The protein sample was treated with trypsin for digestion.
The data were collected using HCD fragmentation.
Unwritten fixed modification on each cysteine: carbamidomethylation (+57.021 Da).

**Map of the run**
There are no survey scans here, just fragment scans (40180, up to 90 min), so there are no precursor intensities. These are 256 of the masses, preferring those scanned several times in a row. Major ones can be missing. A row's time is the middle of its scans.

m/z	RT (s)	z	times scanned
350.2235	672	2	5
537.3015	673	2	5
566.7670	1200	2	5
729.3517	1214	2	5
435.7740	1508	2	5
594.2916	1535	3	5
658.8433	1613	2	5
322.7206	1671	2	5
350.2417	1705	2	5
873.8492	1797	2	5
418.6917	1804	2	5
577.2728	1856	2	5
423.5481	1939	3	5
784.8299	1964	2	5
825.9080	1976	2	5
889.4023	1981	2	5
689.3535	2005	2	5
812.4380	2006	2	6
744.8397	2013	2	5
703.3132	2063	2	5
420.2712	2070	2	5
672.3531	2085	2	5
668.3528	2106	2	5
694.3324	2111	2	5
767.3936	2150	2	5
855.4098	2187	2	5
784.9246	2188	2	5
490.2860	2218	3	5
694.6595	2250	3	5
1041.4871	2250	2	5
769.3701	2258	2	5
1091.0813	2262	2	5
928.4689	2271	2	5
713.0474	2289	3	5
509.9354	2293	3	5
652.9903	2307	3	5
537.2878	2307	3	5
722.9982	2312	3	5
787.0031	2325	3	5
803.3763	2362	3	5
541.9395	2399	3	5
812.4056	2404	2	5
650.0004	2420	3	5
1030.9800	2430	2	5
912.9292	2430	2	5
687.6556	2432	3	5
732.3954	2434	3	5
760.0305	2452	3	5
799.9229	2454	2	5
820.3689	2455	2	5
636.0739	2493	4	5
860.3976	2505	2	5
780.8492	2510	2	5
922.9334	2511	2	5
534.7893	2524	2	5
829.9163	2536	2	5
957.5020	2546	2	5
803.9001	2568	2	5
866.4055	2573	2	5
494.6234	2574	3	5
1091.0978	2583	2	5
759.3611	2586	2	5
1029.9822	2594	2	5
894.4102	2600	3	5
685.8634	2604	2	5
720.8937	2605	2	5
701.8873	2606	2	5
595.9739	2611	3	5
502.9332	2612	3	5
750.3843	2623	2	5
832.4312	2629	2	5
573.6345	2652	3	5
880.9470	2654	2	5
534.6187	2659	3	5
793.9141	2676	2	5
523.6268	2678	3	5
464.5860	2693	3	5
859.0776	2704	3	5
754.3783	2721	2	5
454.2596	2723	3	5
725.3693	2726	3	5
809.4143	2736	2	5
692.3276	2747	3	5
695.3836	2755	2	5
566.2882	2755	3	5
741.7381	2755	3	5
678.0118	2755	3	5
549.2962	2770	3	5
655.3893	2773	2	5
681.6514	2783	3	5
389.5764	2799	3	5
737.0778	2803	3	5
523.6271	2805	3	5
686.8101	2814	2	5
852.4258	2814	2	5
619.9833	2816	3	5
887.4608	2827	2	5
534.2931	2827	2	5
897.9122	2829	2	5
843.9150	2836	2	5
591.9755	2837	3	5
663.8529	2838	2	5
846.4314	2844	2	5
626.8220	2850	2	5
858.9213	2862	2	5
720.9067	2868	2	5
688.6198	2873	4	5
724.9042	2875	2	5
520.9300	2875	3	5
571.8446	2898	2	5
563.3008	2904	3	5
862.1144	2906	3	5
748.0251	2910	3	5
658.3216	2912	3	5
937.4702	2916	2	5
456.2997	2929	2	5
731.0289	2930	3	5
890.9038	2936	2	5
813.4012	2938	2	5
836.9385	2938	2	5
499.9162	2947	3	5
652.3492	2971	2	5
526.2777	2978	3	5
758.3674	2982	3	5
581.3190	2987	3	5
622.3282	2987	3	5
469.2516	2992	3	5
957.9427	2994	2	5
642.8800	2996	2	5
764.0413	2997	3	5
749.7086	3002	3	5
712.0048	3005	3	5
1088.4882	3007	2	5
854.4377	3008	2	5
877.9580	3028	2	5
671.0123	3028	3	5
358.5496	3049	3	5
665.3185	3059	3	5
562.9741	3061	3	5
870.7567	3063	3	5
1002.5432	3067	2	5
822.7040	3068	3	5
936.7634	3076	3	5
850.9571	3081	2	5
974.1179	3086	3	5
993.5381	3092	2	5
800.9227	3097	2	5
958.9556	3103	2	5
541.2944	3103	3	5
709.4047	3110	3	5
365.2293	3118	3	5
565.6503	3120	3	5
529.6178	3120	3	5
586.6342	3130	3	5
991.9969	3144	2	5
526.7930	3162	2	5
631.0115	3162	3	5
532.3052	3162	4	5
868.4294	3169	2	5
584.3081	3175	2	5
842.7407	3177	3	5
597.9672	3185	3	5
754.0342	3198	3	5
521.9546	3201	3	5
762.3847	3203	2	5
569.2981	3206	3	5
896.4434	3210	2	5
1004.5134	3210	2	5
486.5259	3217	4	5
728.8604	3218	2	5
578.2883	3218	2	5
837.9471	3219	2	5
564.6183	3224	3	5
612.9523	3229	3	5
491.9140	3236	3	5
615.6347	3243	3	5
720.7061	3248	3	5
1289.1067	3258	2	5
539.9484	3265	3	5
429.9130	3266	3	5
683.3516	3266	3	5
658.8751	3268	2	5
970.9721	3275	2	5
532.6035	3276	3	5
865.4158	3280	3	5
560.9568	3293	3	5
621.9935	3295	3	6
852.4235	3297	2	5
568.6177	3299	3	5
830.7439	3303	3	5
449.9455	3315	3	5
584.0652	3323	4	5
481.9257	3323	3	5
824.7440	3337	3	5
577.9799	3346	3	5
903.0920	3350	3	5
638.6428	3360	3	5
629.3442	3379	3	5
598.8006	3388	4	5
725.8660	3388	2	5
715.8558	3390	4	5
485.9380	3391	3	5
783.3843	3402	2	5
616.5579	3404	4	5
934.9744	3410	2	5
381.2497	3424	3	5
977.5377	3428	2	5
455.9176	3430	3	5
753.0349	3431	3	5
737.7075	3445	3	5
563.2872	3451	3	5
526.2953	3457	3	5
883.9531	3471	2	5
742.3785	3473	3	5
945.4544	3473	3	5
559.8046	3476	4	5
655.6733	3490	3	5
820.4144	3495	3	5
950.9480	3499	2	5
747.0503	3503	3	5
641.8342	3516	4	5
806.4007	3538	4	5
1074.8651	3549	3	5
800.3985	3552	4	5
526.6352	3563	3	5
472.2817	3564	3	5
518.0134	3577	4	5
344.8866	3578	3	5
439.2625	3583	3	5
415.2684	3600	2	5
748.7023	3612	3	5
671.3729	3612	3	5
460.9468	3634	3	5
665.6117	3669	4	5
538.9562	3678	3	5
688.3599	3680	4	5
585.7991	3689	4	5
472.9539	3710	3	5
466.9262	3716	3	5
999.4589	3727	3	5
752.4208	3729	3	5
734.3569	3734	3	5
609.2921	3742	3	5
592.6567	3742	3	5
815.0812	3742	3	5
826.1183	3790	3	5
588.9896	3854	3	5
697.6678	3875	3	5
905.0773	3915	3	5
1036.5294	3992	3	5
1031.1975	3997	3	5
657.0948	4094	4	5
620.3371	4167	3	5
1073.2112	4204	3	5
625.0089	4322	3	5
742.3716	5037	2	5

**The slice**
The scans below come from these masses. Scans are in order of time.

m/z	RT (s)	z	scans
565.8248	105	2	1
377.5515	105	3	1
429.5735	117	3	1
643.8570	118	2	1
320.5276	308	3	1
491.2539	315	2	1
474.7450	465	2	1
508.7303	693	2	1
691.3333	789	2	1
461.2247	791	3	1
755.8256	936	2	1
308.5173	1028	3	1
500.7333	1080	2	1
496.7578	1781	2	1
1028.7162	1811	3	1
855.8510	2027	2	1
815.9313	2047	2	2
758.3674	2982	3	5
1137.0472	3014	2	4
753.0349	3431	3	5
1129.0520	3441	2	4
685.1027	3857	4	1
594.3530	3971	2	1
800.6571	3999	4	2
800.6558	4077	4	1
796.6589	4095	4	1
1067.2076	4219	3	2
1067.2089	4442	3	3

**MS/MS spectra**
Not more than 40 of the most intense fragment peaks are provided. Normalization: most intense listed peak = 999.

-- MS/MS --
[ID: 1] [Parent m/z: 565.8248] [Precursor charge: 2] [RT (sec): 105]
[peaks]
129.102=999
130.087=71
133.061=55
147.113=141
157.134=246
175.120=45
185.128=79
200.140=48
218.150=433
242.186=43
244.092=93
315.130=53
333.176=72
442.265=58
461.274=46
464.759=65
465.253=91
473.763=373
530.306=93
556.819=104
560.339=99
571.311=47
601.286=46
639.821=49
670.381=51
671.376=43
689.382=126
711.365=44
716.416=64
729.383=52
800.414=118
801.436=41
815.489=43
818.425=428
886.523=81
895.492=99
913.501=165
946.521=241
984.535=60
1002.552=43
Explained peaks: {"129.10": "y1-18", "130.09": "y1-17", "147.11": "y1", "157.13": "a2", "185.13": "b2", "200.14": "y2-18", "218.15": "y2", "242.19": "LK internal", "333.18": "y3", "442.27": "b4", "461.27": "y4", "464.76": "y8-18^2+", "465.25": "y8-17^2+", "473.76": "y8^2+", "530.31": "y9^2+", "556.82": "p-18^2+", "560.34": "y5", "571.31": "b5", "670.38": "b6", "671.38": "y6-18", "689.38": "y6", "800.41": "y7-18", "818.43": "y7", "895.49": "b8-18", "913.50": "b8", "946.52": "y8", "984.54": "b9"}
Best candidate: ALKEEVKDAK (0.99)

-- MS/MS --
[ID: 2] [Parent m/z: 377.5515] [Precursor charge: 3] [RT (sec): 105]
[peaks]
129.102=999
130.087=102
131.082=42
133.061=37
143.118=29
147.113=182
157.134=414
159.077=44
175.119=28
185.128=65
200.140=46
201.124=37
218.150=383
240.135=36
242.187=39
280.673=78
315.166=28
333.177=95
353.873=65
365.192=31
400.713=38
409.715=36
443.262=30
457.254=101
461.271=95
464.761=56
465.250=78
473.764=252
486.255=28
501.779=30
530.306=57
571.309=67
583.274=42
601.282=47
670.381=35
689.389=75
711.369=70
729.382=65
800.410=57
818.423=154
Same neutral mass as scan 1, at another charge and at about the same time. Shared peaks include that scan's y1, y2, y3, y4, y6, y7, y8^2+ and y9^2+.
Explained peaks: {"129.10": "y1-18", "130.09": "y1-17", "147.11": "y1", "157.13": "a2", "185.13": "b2", "200.14": "y2-18", "201.12": "y2-17", "218.15": "y2", "242.19": "LK internal", "280.67": "y5^2+", "315.17": "y3-18", "333.18": "y3", "353.87": "y9^3+", "400.71": "y7-18^2+", "409.72": "y7^2+", "443.26": "y4-18", "457.25": "b8^2+", "461.27": "y4", "464.76": "y8-18^2+", "465.25": "y8-17^2+", "473.76": "y8^2+", "486.26": "KEEV internal", "530.31": "y9^2+", "571.31": "b5", "670.38": "b6", "689.39": "y6", "800.41": "y7-18", "818.42": "y7"}
Best candidate: ALKEEVKDAK (0.99)

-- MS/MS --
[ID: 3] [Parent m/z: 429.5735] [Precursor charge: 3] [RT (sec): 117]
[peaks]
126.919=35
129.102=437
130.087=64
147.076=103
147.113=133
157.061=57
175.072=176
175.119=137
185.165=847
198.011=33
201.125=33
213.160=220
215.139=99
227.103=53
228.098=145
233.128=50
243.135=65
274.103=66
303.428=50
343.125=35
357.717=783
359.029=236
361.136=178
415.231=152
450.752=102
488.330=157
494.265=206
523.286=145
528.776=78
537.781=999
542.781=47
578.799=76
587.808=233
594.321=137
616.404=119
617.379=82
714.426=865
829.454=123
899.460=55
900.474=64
Explained peaks: {"147.08": "SS-28 internal", "157.06": "SS-18 internal", "175.07": "SS internal", "175.12": "y1", "185.17": "a2", "201.13": "LS internal", "213.16": "b2", "227.10": "PE internal", "274.10": "SAD internal", "357.72": "y6^2+", "361.14": "SSAD internal", "415.23": "y7^2+", "450.75": "y8^2+", "488.33": "y4", "494.27": "y9^2+", "528.78": "y10-18^2+", "537.78": "y10^2+", "594.32": "y11^2+", "617.38": "y5", "714.43": "y6", "829.45": "y7"}
Best candidate: VLSSADPEGKKR (0.99)

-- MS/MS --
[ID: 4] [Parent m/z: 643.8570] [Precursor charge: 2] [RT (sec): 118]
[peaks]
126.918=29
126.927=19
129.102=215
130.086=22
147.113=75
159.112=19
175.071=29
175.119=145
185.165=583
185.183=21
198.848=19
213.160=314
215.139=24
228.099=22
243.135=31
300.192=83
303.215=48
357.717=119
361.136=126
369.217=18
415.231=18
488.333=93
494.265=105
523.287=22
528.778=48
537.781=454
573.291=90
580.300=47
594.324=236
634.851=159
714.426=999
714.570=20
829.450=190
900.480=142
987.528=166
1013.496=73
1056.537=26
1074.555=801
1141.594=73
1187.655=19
Same neutral mass as scan 3, in a different charge state and at about the same time. Shared peaks include that scan's y4, y6, y6^2+, y7, y7^2+, y9^2+, y10^2+ and y11^2+.
Explained peaks: {"175.07": "SS internal", "175.12": "y1", "185.17": "a2", "213.16": "b2", "300.19": "b3", "303.22": "y2", "357.72": "y6^2+", "361.14": "SSAD internal", "369.22": "b4-18", "415.23": "y7^2+", "488.33": "y4", "494.27": "y9^2+", "528.78": "y10-18^2+", "537.78": "y10^2+", "573.29": "b6", "594.32": "y11^2+", "634.85": "p-18^2+", "714.43": "y6", "829.45": "y7", "987.53": "y9", "1056.54": "y10-18", "1074.56": "y10"}
Best candidate: VLSSADPEGKKR (0.99)

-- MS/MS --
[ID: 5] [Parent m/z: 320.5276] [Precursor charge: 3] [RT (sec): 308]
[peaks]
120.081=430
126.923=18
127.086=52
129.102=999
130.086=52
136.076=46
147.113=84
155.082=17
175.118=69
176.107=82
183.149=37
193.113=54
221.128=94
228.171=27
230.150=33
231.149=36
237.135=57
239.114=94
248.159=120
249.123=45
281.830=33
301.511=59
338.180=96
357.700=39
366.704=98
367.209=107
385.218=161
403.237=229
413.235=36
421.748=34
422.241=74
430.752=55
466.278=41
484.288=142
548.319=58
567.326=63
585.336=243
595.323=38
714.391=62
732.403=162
Explained peaks: {"120.08": "Imm-F", "129.10": "y1-18", "130.09": "y1-17", "147.11": "y1", "193.11": "y3^2+", "221.13": "FT-28 internal", "228.17": "b2", "230.15": "y2-18", "237.14": "VH internal", "239.11": "HT internal", "248.16": "y2", "249.12": "FT internal", "338.18": "TVH internal", "357.70": "y6-18^2+", "366.70": "y6^2+", "367.21": "y3-18", "385.22": "y3", "421.75": "y7-18^2+", "422.24": "y7-17^2+", "430.75": "y7^2+", "466.28": "y4-18", "484.29": "y4", "567.33": "y5-18", "585.34": "y5", "714.39": "y6-18", "732.40": "y6"}
Best candidate: VKFTVHTK (0.99)

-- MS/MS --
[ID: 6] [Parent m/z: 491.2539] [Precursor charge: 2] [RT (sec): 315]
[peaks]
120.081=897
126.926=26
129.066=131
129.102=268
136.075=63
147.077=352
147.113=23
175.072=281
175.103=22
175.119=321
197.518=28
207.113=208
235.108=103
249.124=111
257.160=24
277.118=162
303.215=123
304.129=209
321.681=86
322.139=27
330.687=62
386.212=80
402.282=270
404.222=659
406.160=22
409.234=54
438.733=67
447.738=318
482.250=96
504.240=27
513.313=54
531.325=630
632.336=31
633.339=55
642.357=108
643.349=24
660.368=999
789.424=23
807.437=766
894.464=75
Explained peaks: {"120.08": "Imm-F", "147.08": "a2", "175.07": "b2", "175.12": "y1", "207.11": "SF-28 internal", "235.11": "SF internal", "249.12": "FE-28 internal", "257.16": "y4-18^2+", "277.12": "FE internal", "303.22": "y2", "304.13": "b3-18", "321.68": "y5-18^2+", "322.14": "b3", "330.69": "y5^2+", "402.28": "y3", "404.22": "y6^2+", "406.16": "FEE internal", "438.73": "y7-18^2+", "447.74": "y7^2+", "482.25": "p-18^2+", "513.31": "y4-18", "531.33": "y4", "642.36": "y5-18", "660.37": "y5", "789.42": "y6-18", "807.44": "y6", "894.46": "y7"}
Best candidate: SSFEEVKR (0.99)

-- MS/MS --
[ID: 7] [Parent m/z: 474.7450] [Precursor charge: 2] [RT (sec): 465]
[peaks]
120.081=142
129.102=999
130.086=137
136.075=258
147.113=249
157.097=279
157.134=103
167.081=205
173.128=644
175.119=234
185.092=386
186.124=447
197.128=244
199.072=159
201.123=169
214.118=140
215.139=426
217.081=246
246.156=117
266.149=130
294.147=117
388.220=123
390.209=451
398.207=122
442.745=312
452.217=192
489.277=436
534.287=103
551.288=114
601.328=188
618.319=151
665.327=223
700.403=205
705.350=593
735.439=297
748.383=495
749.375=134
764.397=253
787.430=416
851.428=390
Explained peaks: no ion series assigned
Best candidate: no reliable match

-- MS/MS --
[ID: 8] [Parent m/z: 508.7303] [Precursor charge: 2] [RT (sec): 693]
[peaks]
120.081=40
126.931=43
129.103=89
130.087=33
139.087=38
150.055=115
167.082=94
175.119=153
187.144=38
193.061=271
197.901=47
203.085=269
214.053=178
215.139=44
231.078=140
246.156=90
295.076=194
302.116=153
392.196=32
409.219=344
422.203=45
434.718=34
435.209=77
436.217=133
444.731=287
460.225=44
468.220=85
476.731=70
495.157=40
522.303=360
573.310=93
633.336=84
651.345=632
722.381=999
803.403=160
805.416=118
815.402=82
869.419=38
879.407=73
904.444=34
Explained peaks: {"175.12": "y1", "231.08": "b2-64", "246.16": "y2", "295.08": "b2", "302.12": "b3-64", "392.20": "y3-17", "409.22": "y3", "435.21": "y7^2+", "476.73": "p-64^2+", "495.16": "b4", "522.30": "y4", "633.34": "y5-18", "651.35": "y5", "722.38": "y6", "805.42": "y7-64", "869.42": "y7"}
Best candidate: M(ox)M(ox)AEIYAR (0.99)
Likely interfering peptide: LTTELNNGR (2+), giving b2 215.14, y4 460.23, y5 573.31, y7 803.40, y8 904.44

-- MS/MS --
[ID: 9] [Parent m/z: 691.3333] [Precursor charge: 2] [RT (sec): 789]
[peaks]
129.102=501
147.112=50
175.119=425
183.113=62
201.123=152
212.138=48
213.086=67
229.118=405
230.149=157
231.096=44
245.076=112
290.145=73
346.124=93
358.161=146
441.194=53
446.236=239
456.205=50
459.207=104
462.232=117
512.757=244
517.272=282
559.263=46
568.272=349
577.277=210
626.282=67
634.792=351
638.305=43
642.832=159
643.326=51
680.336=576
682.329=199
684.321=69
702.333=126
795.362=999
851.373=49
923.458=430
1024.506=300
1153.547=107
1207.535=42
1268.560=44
Explained peaks: {"175.12": "y1", "201.12": "a2", "212.14": "TK-18 internal", "213.09": "ET-18 internal", "229.12": "b2", "230.15": "TK internal", "231.10": "ET internal", "245.08": "DE internal", "290.15": "y2", "346.12": "DET internal", "358.16": "b3", "441.19": "b4-18", "446.24": "y4", "459.21": "b4", "462.23": "y8^2+", "512.76": "y9^2+", "517.27": "y5", "568.27": "y10-18^2+", "577.28": "y10^2+", "626.28": "y11-17^2+", "634.79": "y11^2+", "680.34": "y6", "682.33": "p-18^2+", "684.32": "b6-18", "702.33": "b6", "795.36": "y7", "923.46": "y8", "1024.51": "y9", "1153.55": "y10"}
Best candidate: LDETKDYAGVDR (0.99)

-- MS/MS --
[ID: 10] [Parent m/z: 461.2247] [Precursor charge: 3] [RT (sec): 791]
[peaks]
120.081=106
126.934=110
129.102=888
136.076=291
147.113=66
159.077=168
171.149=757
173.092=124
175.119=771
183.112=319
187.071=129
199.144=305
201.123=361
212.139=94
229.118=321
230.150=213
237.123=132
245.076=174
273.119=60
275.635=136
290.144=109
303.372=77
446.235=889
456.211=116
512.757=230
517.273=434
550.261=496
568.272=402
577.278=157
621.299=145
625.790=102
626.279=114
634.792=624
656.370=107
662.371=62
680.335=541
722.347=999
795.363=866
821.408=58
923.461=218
The same neutral mass as scan 9, at another charge and at about the same time. The peaks in common include that scan's y4, y5, y6, y7, y8, y9^2+, y10^2+ and y11^2+.
Explained peaks: {"136.08": "Imm-Y", "175.12": "y1", "201.12": "a2", "212.14": "TK-18 internal", "229.12": "b2", "230.15": "TK internal", "245.08": "DE internal", "273.12": "y2-17", "290.14": "y2", "446.24": "y4", "512.76": "y9^2+", "517.27": "y5", "568.27": "y10-18^2+", "577.28": "y10^2+", "625.79": "y11-18^2+", "626.28": "y11-17^2+", "634.79": "y11^2+", "680.34": "y6", "795.36": "y7", "923.46": "y8"}
Best candidate: LDETKDYAGVDR (0.99)

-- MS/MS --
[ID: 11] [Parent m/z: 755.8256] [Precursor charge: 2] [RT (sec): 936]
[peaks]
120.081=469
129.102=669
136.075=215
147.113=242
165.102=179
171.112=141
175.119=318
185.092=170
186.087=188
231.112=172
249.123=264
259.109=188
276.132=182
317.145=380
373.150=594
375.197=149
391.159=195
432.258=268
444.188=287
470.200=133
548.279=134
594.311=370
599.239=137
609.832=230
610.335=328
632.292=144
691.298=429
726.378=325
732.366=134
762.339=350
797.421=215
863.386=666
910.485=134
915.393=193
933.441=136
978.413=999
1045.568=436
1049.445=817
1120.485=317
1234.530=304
Explained peaks: {"120.08": "Imm-F", "175.12": "y1", "186.09": "NA internal", "249.12": "a2", "259.11": "b2-18", "373.15": "b3-18", "375.20": "y3", "391.16": "b3", "444.19": "b4-18", "691.30": "y6", "762.34": "y7", "863.39": "y8", "978.41": "y9", "1049.45": "y10", "1120.49": "y11", "1234.53": "y12"}
Best candidate: EFNAADTASNDAER (0.99)

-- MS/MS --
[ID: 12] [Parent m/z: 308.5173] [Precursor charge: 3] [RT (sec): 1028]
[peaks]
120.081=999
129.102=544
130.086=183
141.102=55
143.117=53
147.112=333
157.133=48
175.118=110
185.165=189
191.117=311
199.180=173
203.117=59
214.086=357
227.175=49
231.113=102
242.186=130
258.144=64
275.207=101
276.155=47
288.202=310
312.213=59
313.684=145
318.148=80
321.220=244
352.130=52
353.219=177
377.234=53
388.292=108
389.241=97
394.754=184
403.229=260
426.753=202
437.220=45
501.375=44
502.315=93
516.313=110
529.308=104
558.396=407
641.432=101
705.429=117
Explained peaks: {"120.08": "Imm-F", "129.10": "y1-18", "130.09": "y1-17", "147.11": "y1", "191.12": "a2", "199.18": "LL-28 internal", "227.18": "LL internal", "242.19": "LK internal", "275.21": "y2", "318.15": "M(ox)GL internal", "321.22": "y6-64^2+", "352.13": "FM(ox)G internal", "353.22": "y6^2+", "388.29": "y3", "394.75": "y7-64^2+", "426.75": "y7^2+", "501.38": "y4", "558.40": "y5", "641.43": "y6-64", "705.43": "y6"}
Best candidate: AFM(ox)GLLKK (0.99)

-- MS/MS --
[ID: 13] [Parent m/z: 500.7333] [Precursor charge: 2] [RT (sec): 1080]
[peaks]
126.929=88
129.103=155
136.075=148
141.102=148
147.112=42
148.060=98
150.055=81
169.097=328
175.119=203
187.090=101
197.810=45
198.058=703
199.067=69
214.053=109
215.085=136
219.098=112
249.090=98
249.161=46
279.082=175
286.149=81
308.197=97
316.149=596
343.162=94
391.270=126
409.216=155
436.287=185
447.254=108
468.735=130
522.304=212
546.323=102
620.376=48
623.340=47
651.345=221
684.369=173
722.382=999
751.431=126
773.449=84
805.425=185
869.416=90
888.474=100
Relative to scan 8, this peptide measures about 15.99 Da lighter. The peaks in common include scan 8's y1, y3, y4, y5, y6 and y7. Moved by the same mass: scan 8's b2 to 279.08.
Explained peaks: {"136.08": "Imm-Y", "175.12": "y1", "215.09": "b2-64", "279.08": "b2", "409.22": "y3", "468.74": "p-64^2+", "522.30": "y4", "651.35": "y5", "722.38": "y6", "805.43": "y7-64", "869.42": "y7"}
Best candidate: MM(ox)AEIYAR (0.90) or M(ox)MAEIYAR (0.05)

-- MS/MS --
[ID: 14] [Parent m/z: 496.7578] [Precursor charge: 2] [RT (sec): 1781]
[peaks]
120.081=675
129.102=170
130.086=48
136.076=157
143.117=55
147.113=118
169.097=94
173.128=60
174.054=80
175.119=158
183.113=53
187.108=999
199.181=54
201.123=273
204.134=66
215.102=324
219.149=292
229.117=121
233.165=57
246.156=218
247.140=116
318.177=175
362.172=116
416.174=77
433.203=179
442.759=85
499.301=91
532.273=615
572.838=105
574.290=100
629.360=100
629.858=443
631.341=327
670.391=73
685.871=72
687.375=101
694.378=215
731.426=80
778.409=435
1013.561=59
Explained peaks: {"120.08": "Imm-F", "129.10": "y1-18", "130.09": "y1-17", "147.11": "y1", "187.11": "a2", "204.13": "y2", "215.10": "b2", "318.18": "y3", "362.17": "b3", "416.17": "y4-17", "433.20": "y4", "532.27": "y5", "631.34": "y6", "778.41": "y7"}
Best candidate: DVFVVDNGK (0.99)

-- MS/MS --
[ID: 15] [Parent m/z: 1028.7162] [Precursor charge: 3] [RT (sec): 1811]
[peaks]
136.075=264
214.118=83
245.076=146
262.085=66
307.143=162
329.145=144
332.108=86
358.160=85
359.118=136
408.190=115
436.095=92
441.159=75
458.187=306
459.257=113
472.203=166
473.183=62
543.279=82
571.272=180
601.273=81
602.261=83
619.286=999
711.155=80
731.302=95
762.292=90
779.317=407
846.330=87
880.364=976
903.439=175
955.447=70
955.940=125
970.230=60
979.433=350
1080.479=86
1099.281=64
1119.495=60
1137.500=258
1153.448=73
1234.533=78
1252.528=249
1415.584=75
Explained peaks: {"136.08": "Imm-Y", "214.12": "b2", "245.08": "DE internal", "262.09": "TC internal", "307.14": "y2", "329.15": "b3", "332.11": "SDE internal", "358.16": "DEL internal", "359.12": "NDE internal", "408.19": "y3", "436.10": "CDC internal", "441.16": "b4-17", "458.19": "b4", "472.20": "NDEL internal", "473.18": "TCPN internal", "543.28": "a5", "571.27": "b5", "601.27": "y5-18", "602.26": "y5-17", "619.29": "y5", "731.30": "b6", "762.29": "y6-17", "779.32": "y6", "846.33": "b7", "880.36": "y7", "979.43": "y8", "1080.48": "y9", "1119.50": "y10-18", "1137.50": "y10", "1252.53": "y11", "1415.58": "y12"}
Best candidate: VNDELCDCCDGSDEYDGTVTCPNTCK (0.50) or VNDEICDCCDGSDEYDGTVTCPNTCK (0.50)

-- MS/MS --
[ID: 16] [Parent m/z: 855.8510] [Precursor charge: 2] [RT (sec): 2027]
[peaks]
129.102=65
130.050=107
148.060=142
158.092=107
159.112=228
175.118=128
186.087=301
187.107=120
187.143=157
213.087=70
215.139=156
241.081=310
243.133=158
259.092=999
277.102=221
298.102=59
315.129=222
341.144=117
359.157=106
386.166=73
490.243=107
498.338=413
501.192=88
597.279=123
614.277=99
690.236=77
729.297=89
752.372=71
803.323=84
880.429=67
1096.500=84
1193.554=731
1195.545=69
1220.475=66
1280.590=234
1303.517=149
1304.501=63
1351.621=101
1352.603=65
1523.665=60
Explained peaks: {"130.05": "y1-18", "148.06": "y1", "158.09": "a2", "186.09": "b2", "187.14": "TI-28 internal", "215.14": "TI internal", "243.13": "IE internal", "259.09": "y2-18", "277.10": "y2", "298.10": "b3-17", "315.13": "b3", "341.14": "QET-18 internal", "359.16": "QET internal", "386.17": "b4", "501.19": "b5", "614.28": "b6", "729.30": "b7", "1220.48": "b11", "1303.52": "b12-18", "1304.50": "b12-17"}
Best candidate: NAEADLDSM(ox)QETIEE (0.99)

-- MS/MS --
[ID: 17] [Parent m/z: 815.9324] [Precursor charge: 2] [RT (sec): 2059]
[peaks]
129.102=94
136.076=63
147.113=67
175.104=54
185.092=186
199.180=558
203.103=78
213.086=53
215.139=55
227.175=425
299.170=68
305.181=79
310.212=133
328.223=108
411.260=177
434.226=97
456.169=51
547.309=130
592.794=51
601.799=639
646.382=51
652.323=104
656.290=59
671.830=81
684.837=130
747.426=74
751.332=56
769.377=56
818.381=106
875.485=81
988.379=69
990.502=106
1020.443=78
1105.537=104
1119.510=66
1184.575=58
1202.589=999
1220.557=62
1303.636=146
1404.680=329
Explained peaks: {"129.10": "y1-18", "147.11": "y1", "185.09": "PD-28 internal", "199.18": "a2", "203.10": "TT internal", "213.09": "PD internal", "215.14": "IT internal", "227.18": "b2", "305.18": "y3", "310.21": "b3-18", "328.22": "b3", "411.26": "b4-18", "434.23": "y4", "456.17": "PDDQ internal", "547.31": "y5", "592.79": "y11-18^2+", "601.80": "y11^2+", "646.38": "y6", "652.32": "y12^2+", "656.29": "PDDQTV internal", "747.43": "y7", "875.49": "y8", "990.50": "y9", "1105.54": "y10", "1184.58": "y11-18", "1202.59": "y11", "1303.64": "y12", "1404.68": "y13"}
Best candidate: LITTPDDQTVIEGTK (0.99)

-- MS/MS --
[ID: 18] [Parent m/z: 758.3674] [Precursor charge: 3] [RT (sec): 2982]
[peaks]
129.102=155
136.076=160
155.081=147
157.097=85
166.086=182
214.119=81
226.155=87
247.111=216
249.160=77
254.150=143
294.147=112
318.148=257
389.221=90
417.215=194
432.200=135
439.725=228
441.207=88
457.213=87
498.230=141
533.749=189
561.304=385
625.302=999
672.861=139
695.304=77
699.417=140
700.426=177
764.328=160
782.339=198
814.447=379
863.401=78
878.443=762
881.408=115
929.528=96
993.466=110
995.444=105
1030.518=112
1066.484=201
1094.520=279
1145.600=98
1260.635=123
Explained peaks: {"129.10": "y1-18", "136.08": "Imm-Y", "155.08": "PG internal", "157.10": "GV internal", "214.12": "VN internal", "247.11": "b2", "254.15": "b3-64", "294.15": "y2", "318.15": "b3", "389.22": "a4", "417.22": "b4", "439.73": "y8^2+", "457.21": "y3", "561.30": "y5-64", "625.30": "y5", "695.30": "b6", "764.33": "b7-18", "782.34": "b7", "814.45": "y8-64", "863.40": "b8-18", "878.44": "y8", "881.41": "b8", "993.47": "y9", "995.44": "b9", "1030.52": "y10-64", "1066.48": "b10", "1094.52": "y10", "1260.64": "y12-18"}
Best candidate: VM(ox)AVYDSVNAITDPGVPAYM(ox)K (0.99)

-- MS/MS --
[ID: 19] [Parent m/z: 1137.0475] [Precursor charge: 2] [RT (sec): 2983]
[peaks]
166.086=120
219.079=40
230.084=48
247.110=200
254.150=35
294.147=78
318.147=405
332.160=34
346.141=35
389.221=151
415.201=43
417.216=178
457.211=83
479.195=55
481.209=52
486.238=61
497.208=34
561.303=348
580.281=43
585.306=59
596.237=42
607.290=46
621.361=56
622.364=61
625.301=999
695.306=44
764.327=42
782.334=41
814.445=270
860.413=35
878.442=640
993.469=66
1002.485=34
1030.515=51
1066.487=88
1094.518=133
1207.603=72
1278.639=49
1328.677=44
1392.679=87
The same neutral mass as scan 18, at another charge and at about the same time. The peaks in common include that scan's b7, b10, y2, y3, y5, y8, y9 and y10.
Explained peaks: {"219.08": "M(ox)A internal", "247.11": "b2", "254.15": "b3-64", "294.15": "y2", "318.15": "b3", "332.16": "PAY internal", "389.22": "a4", "417.22": "b4", "457.21": "y3", "479.20": "PAYM(ox) internal", "481.21": "M(ox)AVY internal", "561.30": "y5-64", "580.28": "b5", "585.31": "PGVPAY internal", "625.30": "y5", "695.31": "b6", "764.33": "b7-18", "782.33": "b7", "814.45": "y8-64", "878.44": "y8", "993.47": "y9", "1002.49": "b10-64", "1030.52": "y10-64", "1066.49": "b10", "1094.52": "y10", "1207.60": "y11", "1278.64": "y12", "1328.68": "y13-64", "1392.68": "y13"}
Best candidate: VM(ox)AVYDSVNAITDPGVPAYM(ox)K (0.99)

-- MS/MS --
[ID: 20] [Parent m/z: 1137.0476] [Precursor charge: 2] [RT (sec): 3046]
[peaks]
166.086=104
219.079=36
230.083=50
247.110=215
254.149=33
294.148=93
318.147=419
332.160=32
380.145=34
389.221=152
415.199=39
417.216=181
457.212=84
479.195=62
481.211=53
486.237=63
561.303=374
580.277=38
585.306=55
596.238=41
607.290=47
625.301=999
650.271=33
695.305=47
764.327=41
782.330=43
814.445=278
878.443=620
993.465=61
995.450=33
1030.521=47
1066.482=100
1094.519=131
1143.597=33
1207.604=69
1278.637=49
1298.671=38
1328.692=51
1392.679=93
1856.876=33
Same precursor as scan 19. Recurring here: scan 19's y3, y5, y8, y9, y10, y11, y12 and y13.
Explained peaks: {"219.08": "M(ox)A internal", "247.11": "b2", "254.15": "b3-64", "294.15": "y2", "318.15": "b3", "332.16": "PAY internal", "389.22": "a4", "417.22": "b4", "457.21": "y3", "479.20": "PAYM(ox) internal", "481.21": "M(ox)AVY internal", "561.30": "y5-64", "580.28": "b5", "585.31": "PGVPAY internal", "625.30": "y5", "695.31": "b6", "764.33": "b7-18", "782.33": "b7", "814.45": "y8-64", "878.44": "y8", "993.47": "y9", "995.45": "b9", "1030.52": "y10-64", "1066.48": "b10", "1094.52": "y10", "1143.60": "y11-64", "1207.60": "y11", "1278.64": "y12", "1392.68": "y13", "1856.88": "y17"}
Best candidate: VM(ox)AVYDSVNAITDPGVPAYM(ox)K (0.99)

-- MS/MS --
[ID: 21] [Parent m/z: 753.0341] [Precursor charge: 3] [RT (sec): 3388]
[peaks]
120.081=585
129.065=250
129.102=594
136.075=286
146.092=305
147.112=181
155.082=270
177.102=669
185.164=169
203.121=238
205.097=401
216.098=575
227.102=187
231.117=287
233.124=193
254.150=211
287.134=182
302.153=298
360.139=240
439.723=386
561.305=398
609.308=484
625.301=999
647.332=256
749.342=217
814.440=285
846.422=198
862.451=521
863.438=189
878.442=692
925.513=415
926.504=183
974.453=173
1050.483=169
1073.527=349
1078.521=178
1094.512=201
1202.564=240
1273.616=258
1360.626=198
Compared with scan 18, this peptide measures about 16.00 Da lighter. Recurring here: that scan's y5, y8, y8^2+ and y10. Shifted by that mass: that scan's b2 to 231.12, b3 to 302.15, b10 to 1050.48.
Explained peaks: {"129.10": "y1-18", "136.08": "Imm-Y", "147.11": "y1", "203.12": "a2", "231.12": "b2", "254.15": "PGV internal", "302.15": "b3", "439.72": "y8^2+", "561.31": "y5-64", "625.30": "y5", "814.44": "y8-64", "878.44": "y8", "1050.48": "b10", "1094.51": "y10"}
Best candidate: VMAVYDSVNAITDPGVPAYM(ox)K (0.90)

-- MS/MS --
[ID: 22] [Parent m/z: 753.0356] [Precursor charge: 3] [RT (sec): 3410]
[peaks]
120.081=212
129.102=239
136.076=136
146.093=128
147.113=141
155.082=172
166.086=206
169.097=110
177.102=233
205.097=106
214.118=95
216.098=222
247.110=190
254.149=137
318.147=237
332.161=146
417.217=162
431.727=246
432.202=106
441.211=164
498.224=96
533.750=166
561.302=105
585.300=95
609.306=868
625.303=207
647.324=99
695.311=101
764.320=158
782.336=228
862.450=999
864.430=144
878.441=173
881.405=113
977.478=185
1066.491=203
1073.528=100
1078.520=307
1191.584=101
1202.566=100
Relative to scan 18, the neutral mass is about 16.00 Da lighter. Shared peaks include scan 18's b2, b3, b4, b6, b7, b8 and b10. Moved by the same mass, divided by the ion's charge: scan 18's y3 to 441.21, y5 to 609.31, y8 to 862.45, y8^2+ to 431.73, y9 to 977.48.
Explained peaks: {"129.10": "y1-18", "136.08": "Imm-Y", "147.11": "y1", "155.08": "PG internal", "169.10": "PA internal", "214.12": "VN internal", "247.11": "b2", "254.15": "b3-64", "318.15": "b3", "332.16": "PAY internal", "417.22": "b4", "431.73": "y8^2+", "441.21": "y3", "585.30": "PGVPAY internal", "609.31": "y5", "695.31": "b6", "764.32": "b7-18", "782.34": "b7", "862.45": "y8", "881.41": "b8", "977.48": "y9", "1066.49": "b10", "1078.52": "y10", "1191.58": "y11"}
Best candidate: VM(ox)AVYDSVNAITDPGVPAYMK (0.99)

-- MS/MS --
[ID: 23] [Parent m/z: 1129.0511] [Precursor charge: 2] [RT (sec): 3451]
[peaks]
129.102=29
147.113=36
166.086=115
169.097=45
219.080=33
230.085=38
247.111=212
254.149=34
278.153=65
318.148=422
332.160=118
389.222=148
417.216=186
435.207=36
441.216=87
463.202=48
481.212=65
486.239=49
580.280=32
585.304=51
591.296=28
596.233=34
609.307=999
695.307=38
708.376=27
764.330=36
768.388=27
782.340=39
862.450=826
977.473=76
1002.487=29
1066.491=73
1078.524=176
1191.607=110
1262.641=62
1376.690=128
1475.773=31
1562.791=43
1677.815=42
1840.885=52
Same neutral mass as scan 22, at another charge. Shared peaks include that scan's b10, y1, y3, y5, y8, y9, y10 and y11.
Explained peaks: {"129.10": "y1-18", "147.11": "y1", "169.10": "PA internal", "219.08": "M(ox)A internal", "247.11": "b2", "254.15": "b3-64", "278.15": "y2", "318.15": "b3", "332.16": "PAY internal", "389.22": "a4", "417.22": "b4", "441.22": "y3", "463.20": "PAYM internal", "481.21": "M(ox)AVY internal", "580.28": "b5", "585.30": "PGVPAY internal", "609.31": "y5", "695.31": "b6", "708.38": "y6", "764.33": "b7-18", "782.34": "b7", "862.45": "y8", "977.47": "y9", "1002.49": "b10-64", "1066.49": "b10", "1078.52": "y10", "1191.61": "y11", "1262.64": "y12", "1376.69": "y13", "1562.79": "y15", "1677.82": "y16", "1840.89": "y17"}
Best candidate: VM(ox)AVYDSVNAITDPGVPAYMK (0.99)

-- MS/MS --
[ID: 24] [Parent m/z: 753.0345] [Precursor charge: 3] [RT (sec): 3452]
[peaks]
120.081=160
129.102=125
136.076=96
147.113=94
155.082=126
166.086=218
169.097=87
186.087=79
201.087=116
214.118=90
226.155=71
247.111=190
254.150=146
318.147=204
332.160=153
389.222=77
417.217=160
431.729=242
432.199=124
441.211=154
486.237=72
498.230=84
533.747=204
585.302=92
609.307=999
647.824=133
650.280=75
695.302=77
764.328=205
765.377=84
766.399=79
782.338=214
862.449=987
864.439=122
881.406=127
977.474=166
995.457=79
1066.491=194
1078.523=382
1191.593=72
Same precursor as scan 22. Recurring here: scan 22's b8, b10, y1, y5, y8, y8^2+, y9 and y10.
Explained peaks: {"129.10": "y1-18", "136.08": "Imm-Y", "147.11": "y1", "155.08": "PG internal", "169.10": "PA internal", "186.09": "NA internal", "214.12": "VN internal", "247.11": "b2", "254.15": "b3-64", "318.15": "b3", "332.16": "PAY internal", "389.22": "a4", "417.22": "b4", "431.73": "y8^2+", "585.30": "PGVPAY internal", "609.31": "y5", "695.30": "b6", "764.33": "b7-18", "782.34": "b7", "862.45": "y8", "881.41": "b8", "977.47": "y9", "995.46": "b9", "1066.49": "b10", "1078.52": "y10"}
Best candidate: VM(ox)AVYDSVNAITDPGVPAYMK (0.99)

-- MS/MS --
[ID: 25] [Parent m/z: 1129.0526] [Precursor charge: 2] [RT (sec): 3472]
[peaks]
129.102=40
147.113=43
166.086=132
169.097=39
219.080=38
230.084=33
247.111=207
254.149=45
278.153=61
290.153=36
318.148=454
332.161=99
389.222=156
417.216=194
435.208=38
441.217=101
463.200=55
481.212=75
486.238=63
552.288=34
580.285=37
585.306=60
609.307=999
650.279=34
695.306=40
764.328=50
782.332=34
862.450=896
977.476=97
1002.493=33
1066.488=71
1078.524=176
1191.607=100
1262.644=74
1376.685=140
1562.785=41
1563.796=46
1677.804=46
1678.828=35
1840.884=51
Same precursor as scan 23 and at about the same time. Recurring here: scan 23's y9, y10, y11, y12, y13, y15, y16 and y17.
Explained peaks: {"129.10": "y1-18", "147.11": "y1", "169.10": "PA internal", "219.08": "M(ox)A internal", "247.11": "b2", "254.15": "b3-64", "278.15": "y2", "290.15": "a3", "318.15": "b3", "332.16": "PAY internal", "389.22": "a4", "417.22": "b4", "441.22": "y3", "463.20": "PAYM internal", "481.21": "M(ox)AVY internal", "552.29": "a5", "580.29": "b5", "585.31": "PGVPAY internal", "609.31": "y5", "695.31": "b6", "764.33": "b7-18", "782.33": "b7", "862.45": "y8", "977.48": "y9", "1002.49": "b10-64", "1066.49": "b10", "1078.52": "y10", "1191.61": "y11", "1262.64": "y12", "1376.69": "y13", "1562.79": "y15", "1563.80": "y15 iso1", "1677.80": "y16", "1840.88": "y17"}
Best candidate: VM(ox)AVYDSVNAITDPGVPAYMK (0.99)

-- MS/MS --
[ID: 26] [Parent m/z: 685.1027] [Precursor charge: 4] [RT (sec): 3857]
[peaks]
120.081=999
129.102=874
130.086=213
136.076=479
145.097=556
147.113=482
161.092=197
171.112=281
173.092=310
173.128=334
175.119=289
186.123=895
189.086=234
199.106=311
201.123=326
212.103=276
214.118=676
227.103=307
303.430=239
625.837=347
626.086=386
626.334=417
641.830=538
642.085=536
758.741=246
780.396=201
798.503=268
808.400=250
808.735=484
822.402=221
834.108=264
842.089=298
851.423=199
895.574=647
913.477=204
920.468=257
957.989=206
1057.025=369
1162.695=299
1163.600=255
Explained peaks: {"120.08": "Imm-F", "175.12": "y1", "186.12": "a2", "214.12": "b2", "808.40": "y20^3+", "808.74": "y20^3+ iso1", "842.09": "y21^3+", "851.42": "y7", "1057.03": "y17^2+"}
Best candidate: NVTPNVTEEQLKEKFEEFGTIER (0.75)

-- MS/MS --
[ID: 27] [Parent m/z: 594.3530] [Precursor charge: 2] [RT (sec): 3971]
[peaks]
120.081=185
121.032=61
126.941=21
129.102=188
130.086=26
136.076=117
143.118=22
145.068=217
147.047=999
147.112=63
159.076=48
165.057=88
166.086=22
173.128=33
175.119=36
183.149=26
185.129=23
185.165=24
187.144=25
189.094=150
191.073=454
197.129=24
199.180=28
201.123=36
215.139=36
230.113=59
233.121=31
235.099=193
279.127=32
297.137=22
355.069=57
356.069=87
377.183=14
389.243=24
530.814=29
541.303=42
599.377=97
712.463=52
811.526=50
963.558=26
Explained peaks: {"120.08": "Imm-F", "129.10": "y1-18", "130.09": "y1-17", "147.11": "y1", "159.08": "b2", "230.11": "b3", "377.18": "b4", "389.24": "y3", "599.38": "y5", "712.46": "y6", "811.53": "y7"}
Best candidate: TGAFVIPILEK (0.99)

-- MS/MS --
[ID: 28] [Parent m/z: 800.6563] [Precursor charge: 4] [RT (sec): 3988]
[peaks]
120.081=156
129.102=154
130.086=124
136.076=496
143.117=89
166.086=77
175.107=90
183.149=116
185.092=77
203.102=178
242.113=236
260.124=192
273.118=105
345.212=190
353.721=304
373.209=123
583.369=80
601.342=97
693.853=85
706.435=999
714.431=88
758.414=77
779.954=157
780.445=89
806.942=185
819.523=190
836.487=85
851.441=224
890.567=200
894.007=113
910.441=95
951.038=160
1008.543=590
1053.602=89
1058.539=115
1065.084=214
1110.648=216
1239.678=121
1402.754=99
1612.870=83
Explained peaks: no ion series assigned
Best candidate: no peptide assigned

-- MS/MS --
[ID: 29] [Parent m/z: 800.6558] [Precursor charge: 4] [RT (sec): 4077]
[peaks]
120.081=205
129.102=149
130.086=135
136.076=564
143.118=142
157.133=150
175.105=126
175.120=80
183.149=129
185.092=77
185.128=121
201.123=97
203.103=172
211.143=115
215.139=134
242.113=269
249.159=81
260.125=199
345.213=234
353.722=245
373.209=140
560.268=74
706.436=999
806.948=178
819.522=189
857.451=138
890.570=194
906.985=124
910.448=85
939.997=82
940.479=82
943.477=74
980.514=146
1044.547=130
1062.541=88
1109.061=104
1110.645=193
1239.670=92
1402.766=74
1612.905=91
Explained peaks: no ion series assigned
Best candidate: none found

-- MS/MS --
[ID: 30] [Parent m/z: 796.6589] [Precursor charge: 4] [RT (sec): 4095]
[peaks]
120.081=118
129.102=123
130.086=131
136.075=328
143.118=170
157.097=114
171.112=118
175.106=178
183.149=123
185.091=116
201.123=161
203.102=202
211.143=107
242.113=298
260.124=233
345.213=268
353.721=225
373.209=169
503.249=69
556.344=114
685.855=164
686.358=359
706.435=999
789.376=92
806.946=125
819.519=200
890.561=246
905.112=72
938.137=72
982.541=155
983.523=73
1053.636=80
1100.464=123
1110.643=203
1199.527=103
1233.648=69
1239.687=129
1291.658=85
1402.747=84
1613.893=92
Explained peaks: no ion series assigned
Best candidate: not identified

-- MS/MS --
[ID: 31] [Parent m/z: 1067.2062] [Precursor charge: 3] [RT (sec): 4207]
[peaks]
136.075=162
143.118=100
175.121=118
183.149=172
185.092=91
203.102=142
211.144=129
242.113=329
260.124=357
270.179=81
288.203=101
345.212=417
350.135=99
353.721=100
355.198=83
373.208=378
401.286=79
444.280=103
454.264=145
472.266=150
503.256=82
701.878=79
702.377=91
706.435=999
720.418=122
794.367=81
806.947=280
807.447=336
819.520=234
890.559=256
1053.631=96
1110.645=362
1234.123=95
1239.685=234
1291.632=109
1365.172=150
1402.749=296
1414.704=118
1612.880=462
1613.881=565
Explained peaks: no ion series assigned
Best candidate: no peptide assigned

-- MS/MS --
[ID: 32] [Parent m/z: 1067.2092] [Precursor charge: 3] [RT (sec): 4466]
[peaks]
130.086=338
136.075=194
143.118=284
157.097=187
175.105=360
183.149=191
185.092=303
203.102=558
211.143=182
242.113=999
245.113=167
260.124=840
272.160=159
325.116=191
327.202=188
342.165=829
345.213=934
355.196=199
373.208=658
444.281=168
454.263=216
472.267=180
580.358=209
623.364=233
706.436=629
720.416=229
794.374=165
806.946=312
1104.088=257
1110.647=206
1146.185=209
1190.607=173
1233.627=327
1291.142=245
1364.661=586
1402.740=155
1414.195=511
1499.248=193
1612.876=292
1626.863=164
Explained peaks: no ion series assigned
Best candidate: no reliable match

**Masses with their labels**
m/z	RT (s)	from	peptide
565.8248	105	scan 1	ALKEEVKDAK
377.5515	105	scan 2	ALKEEVKDAK
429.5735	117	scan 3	VLSSADPEGKKR
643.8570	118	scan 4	VLSSADPEGKKR
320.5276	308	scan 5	VKFTVHTK
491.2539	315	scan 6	SSFEEVKR
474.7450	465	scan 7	no label
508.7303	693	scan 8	M(ox)M(ox)AEIYAR
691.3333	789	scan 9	LDETKDYAGVDR
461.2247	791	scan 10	LDETKDYAGVDR
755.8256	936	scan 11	EFNAADTASNDAER
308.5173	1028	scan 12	AFM(ox)GLLKK
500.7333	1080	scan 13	MM(ox)AEIYAR (site uncertain)
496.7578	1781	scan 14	DVFVVDNGK
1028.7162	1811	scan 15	VNDELCDCCDGSDEYDGTVTCPNTCK (I or L uncertain)
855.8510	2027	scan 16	NAEADLDSM(ox)QETIEE
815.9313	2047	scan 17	LITTPDDQTVIEGTK
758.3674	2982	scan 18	VM(ox)AVYDSVNAITDPGVPAYM(ox)K
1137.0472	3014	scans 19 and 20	VM(ox)AVYDSVNAITDPGVPAYM(ox)K
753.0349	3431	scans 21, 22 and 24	VM(ox)AVYDSVNAITDPGVPAYMK
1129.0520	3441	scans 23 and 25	VM(ox)AVYDSVNAITDPGVPAYMK
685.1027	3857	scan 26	NVTPNVTEEQLKEKFEEFGTIER (uncertain)
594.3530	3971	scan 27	TGAFVIPILEK
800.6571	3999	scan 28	no label
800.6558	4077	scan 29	no label
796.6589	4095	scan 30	no label
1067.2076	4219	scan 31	no label
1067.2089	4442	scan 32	no label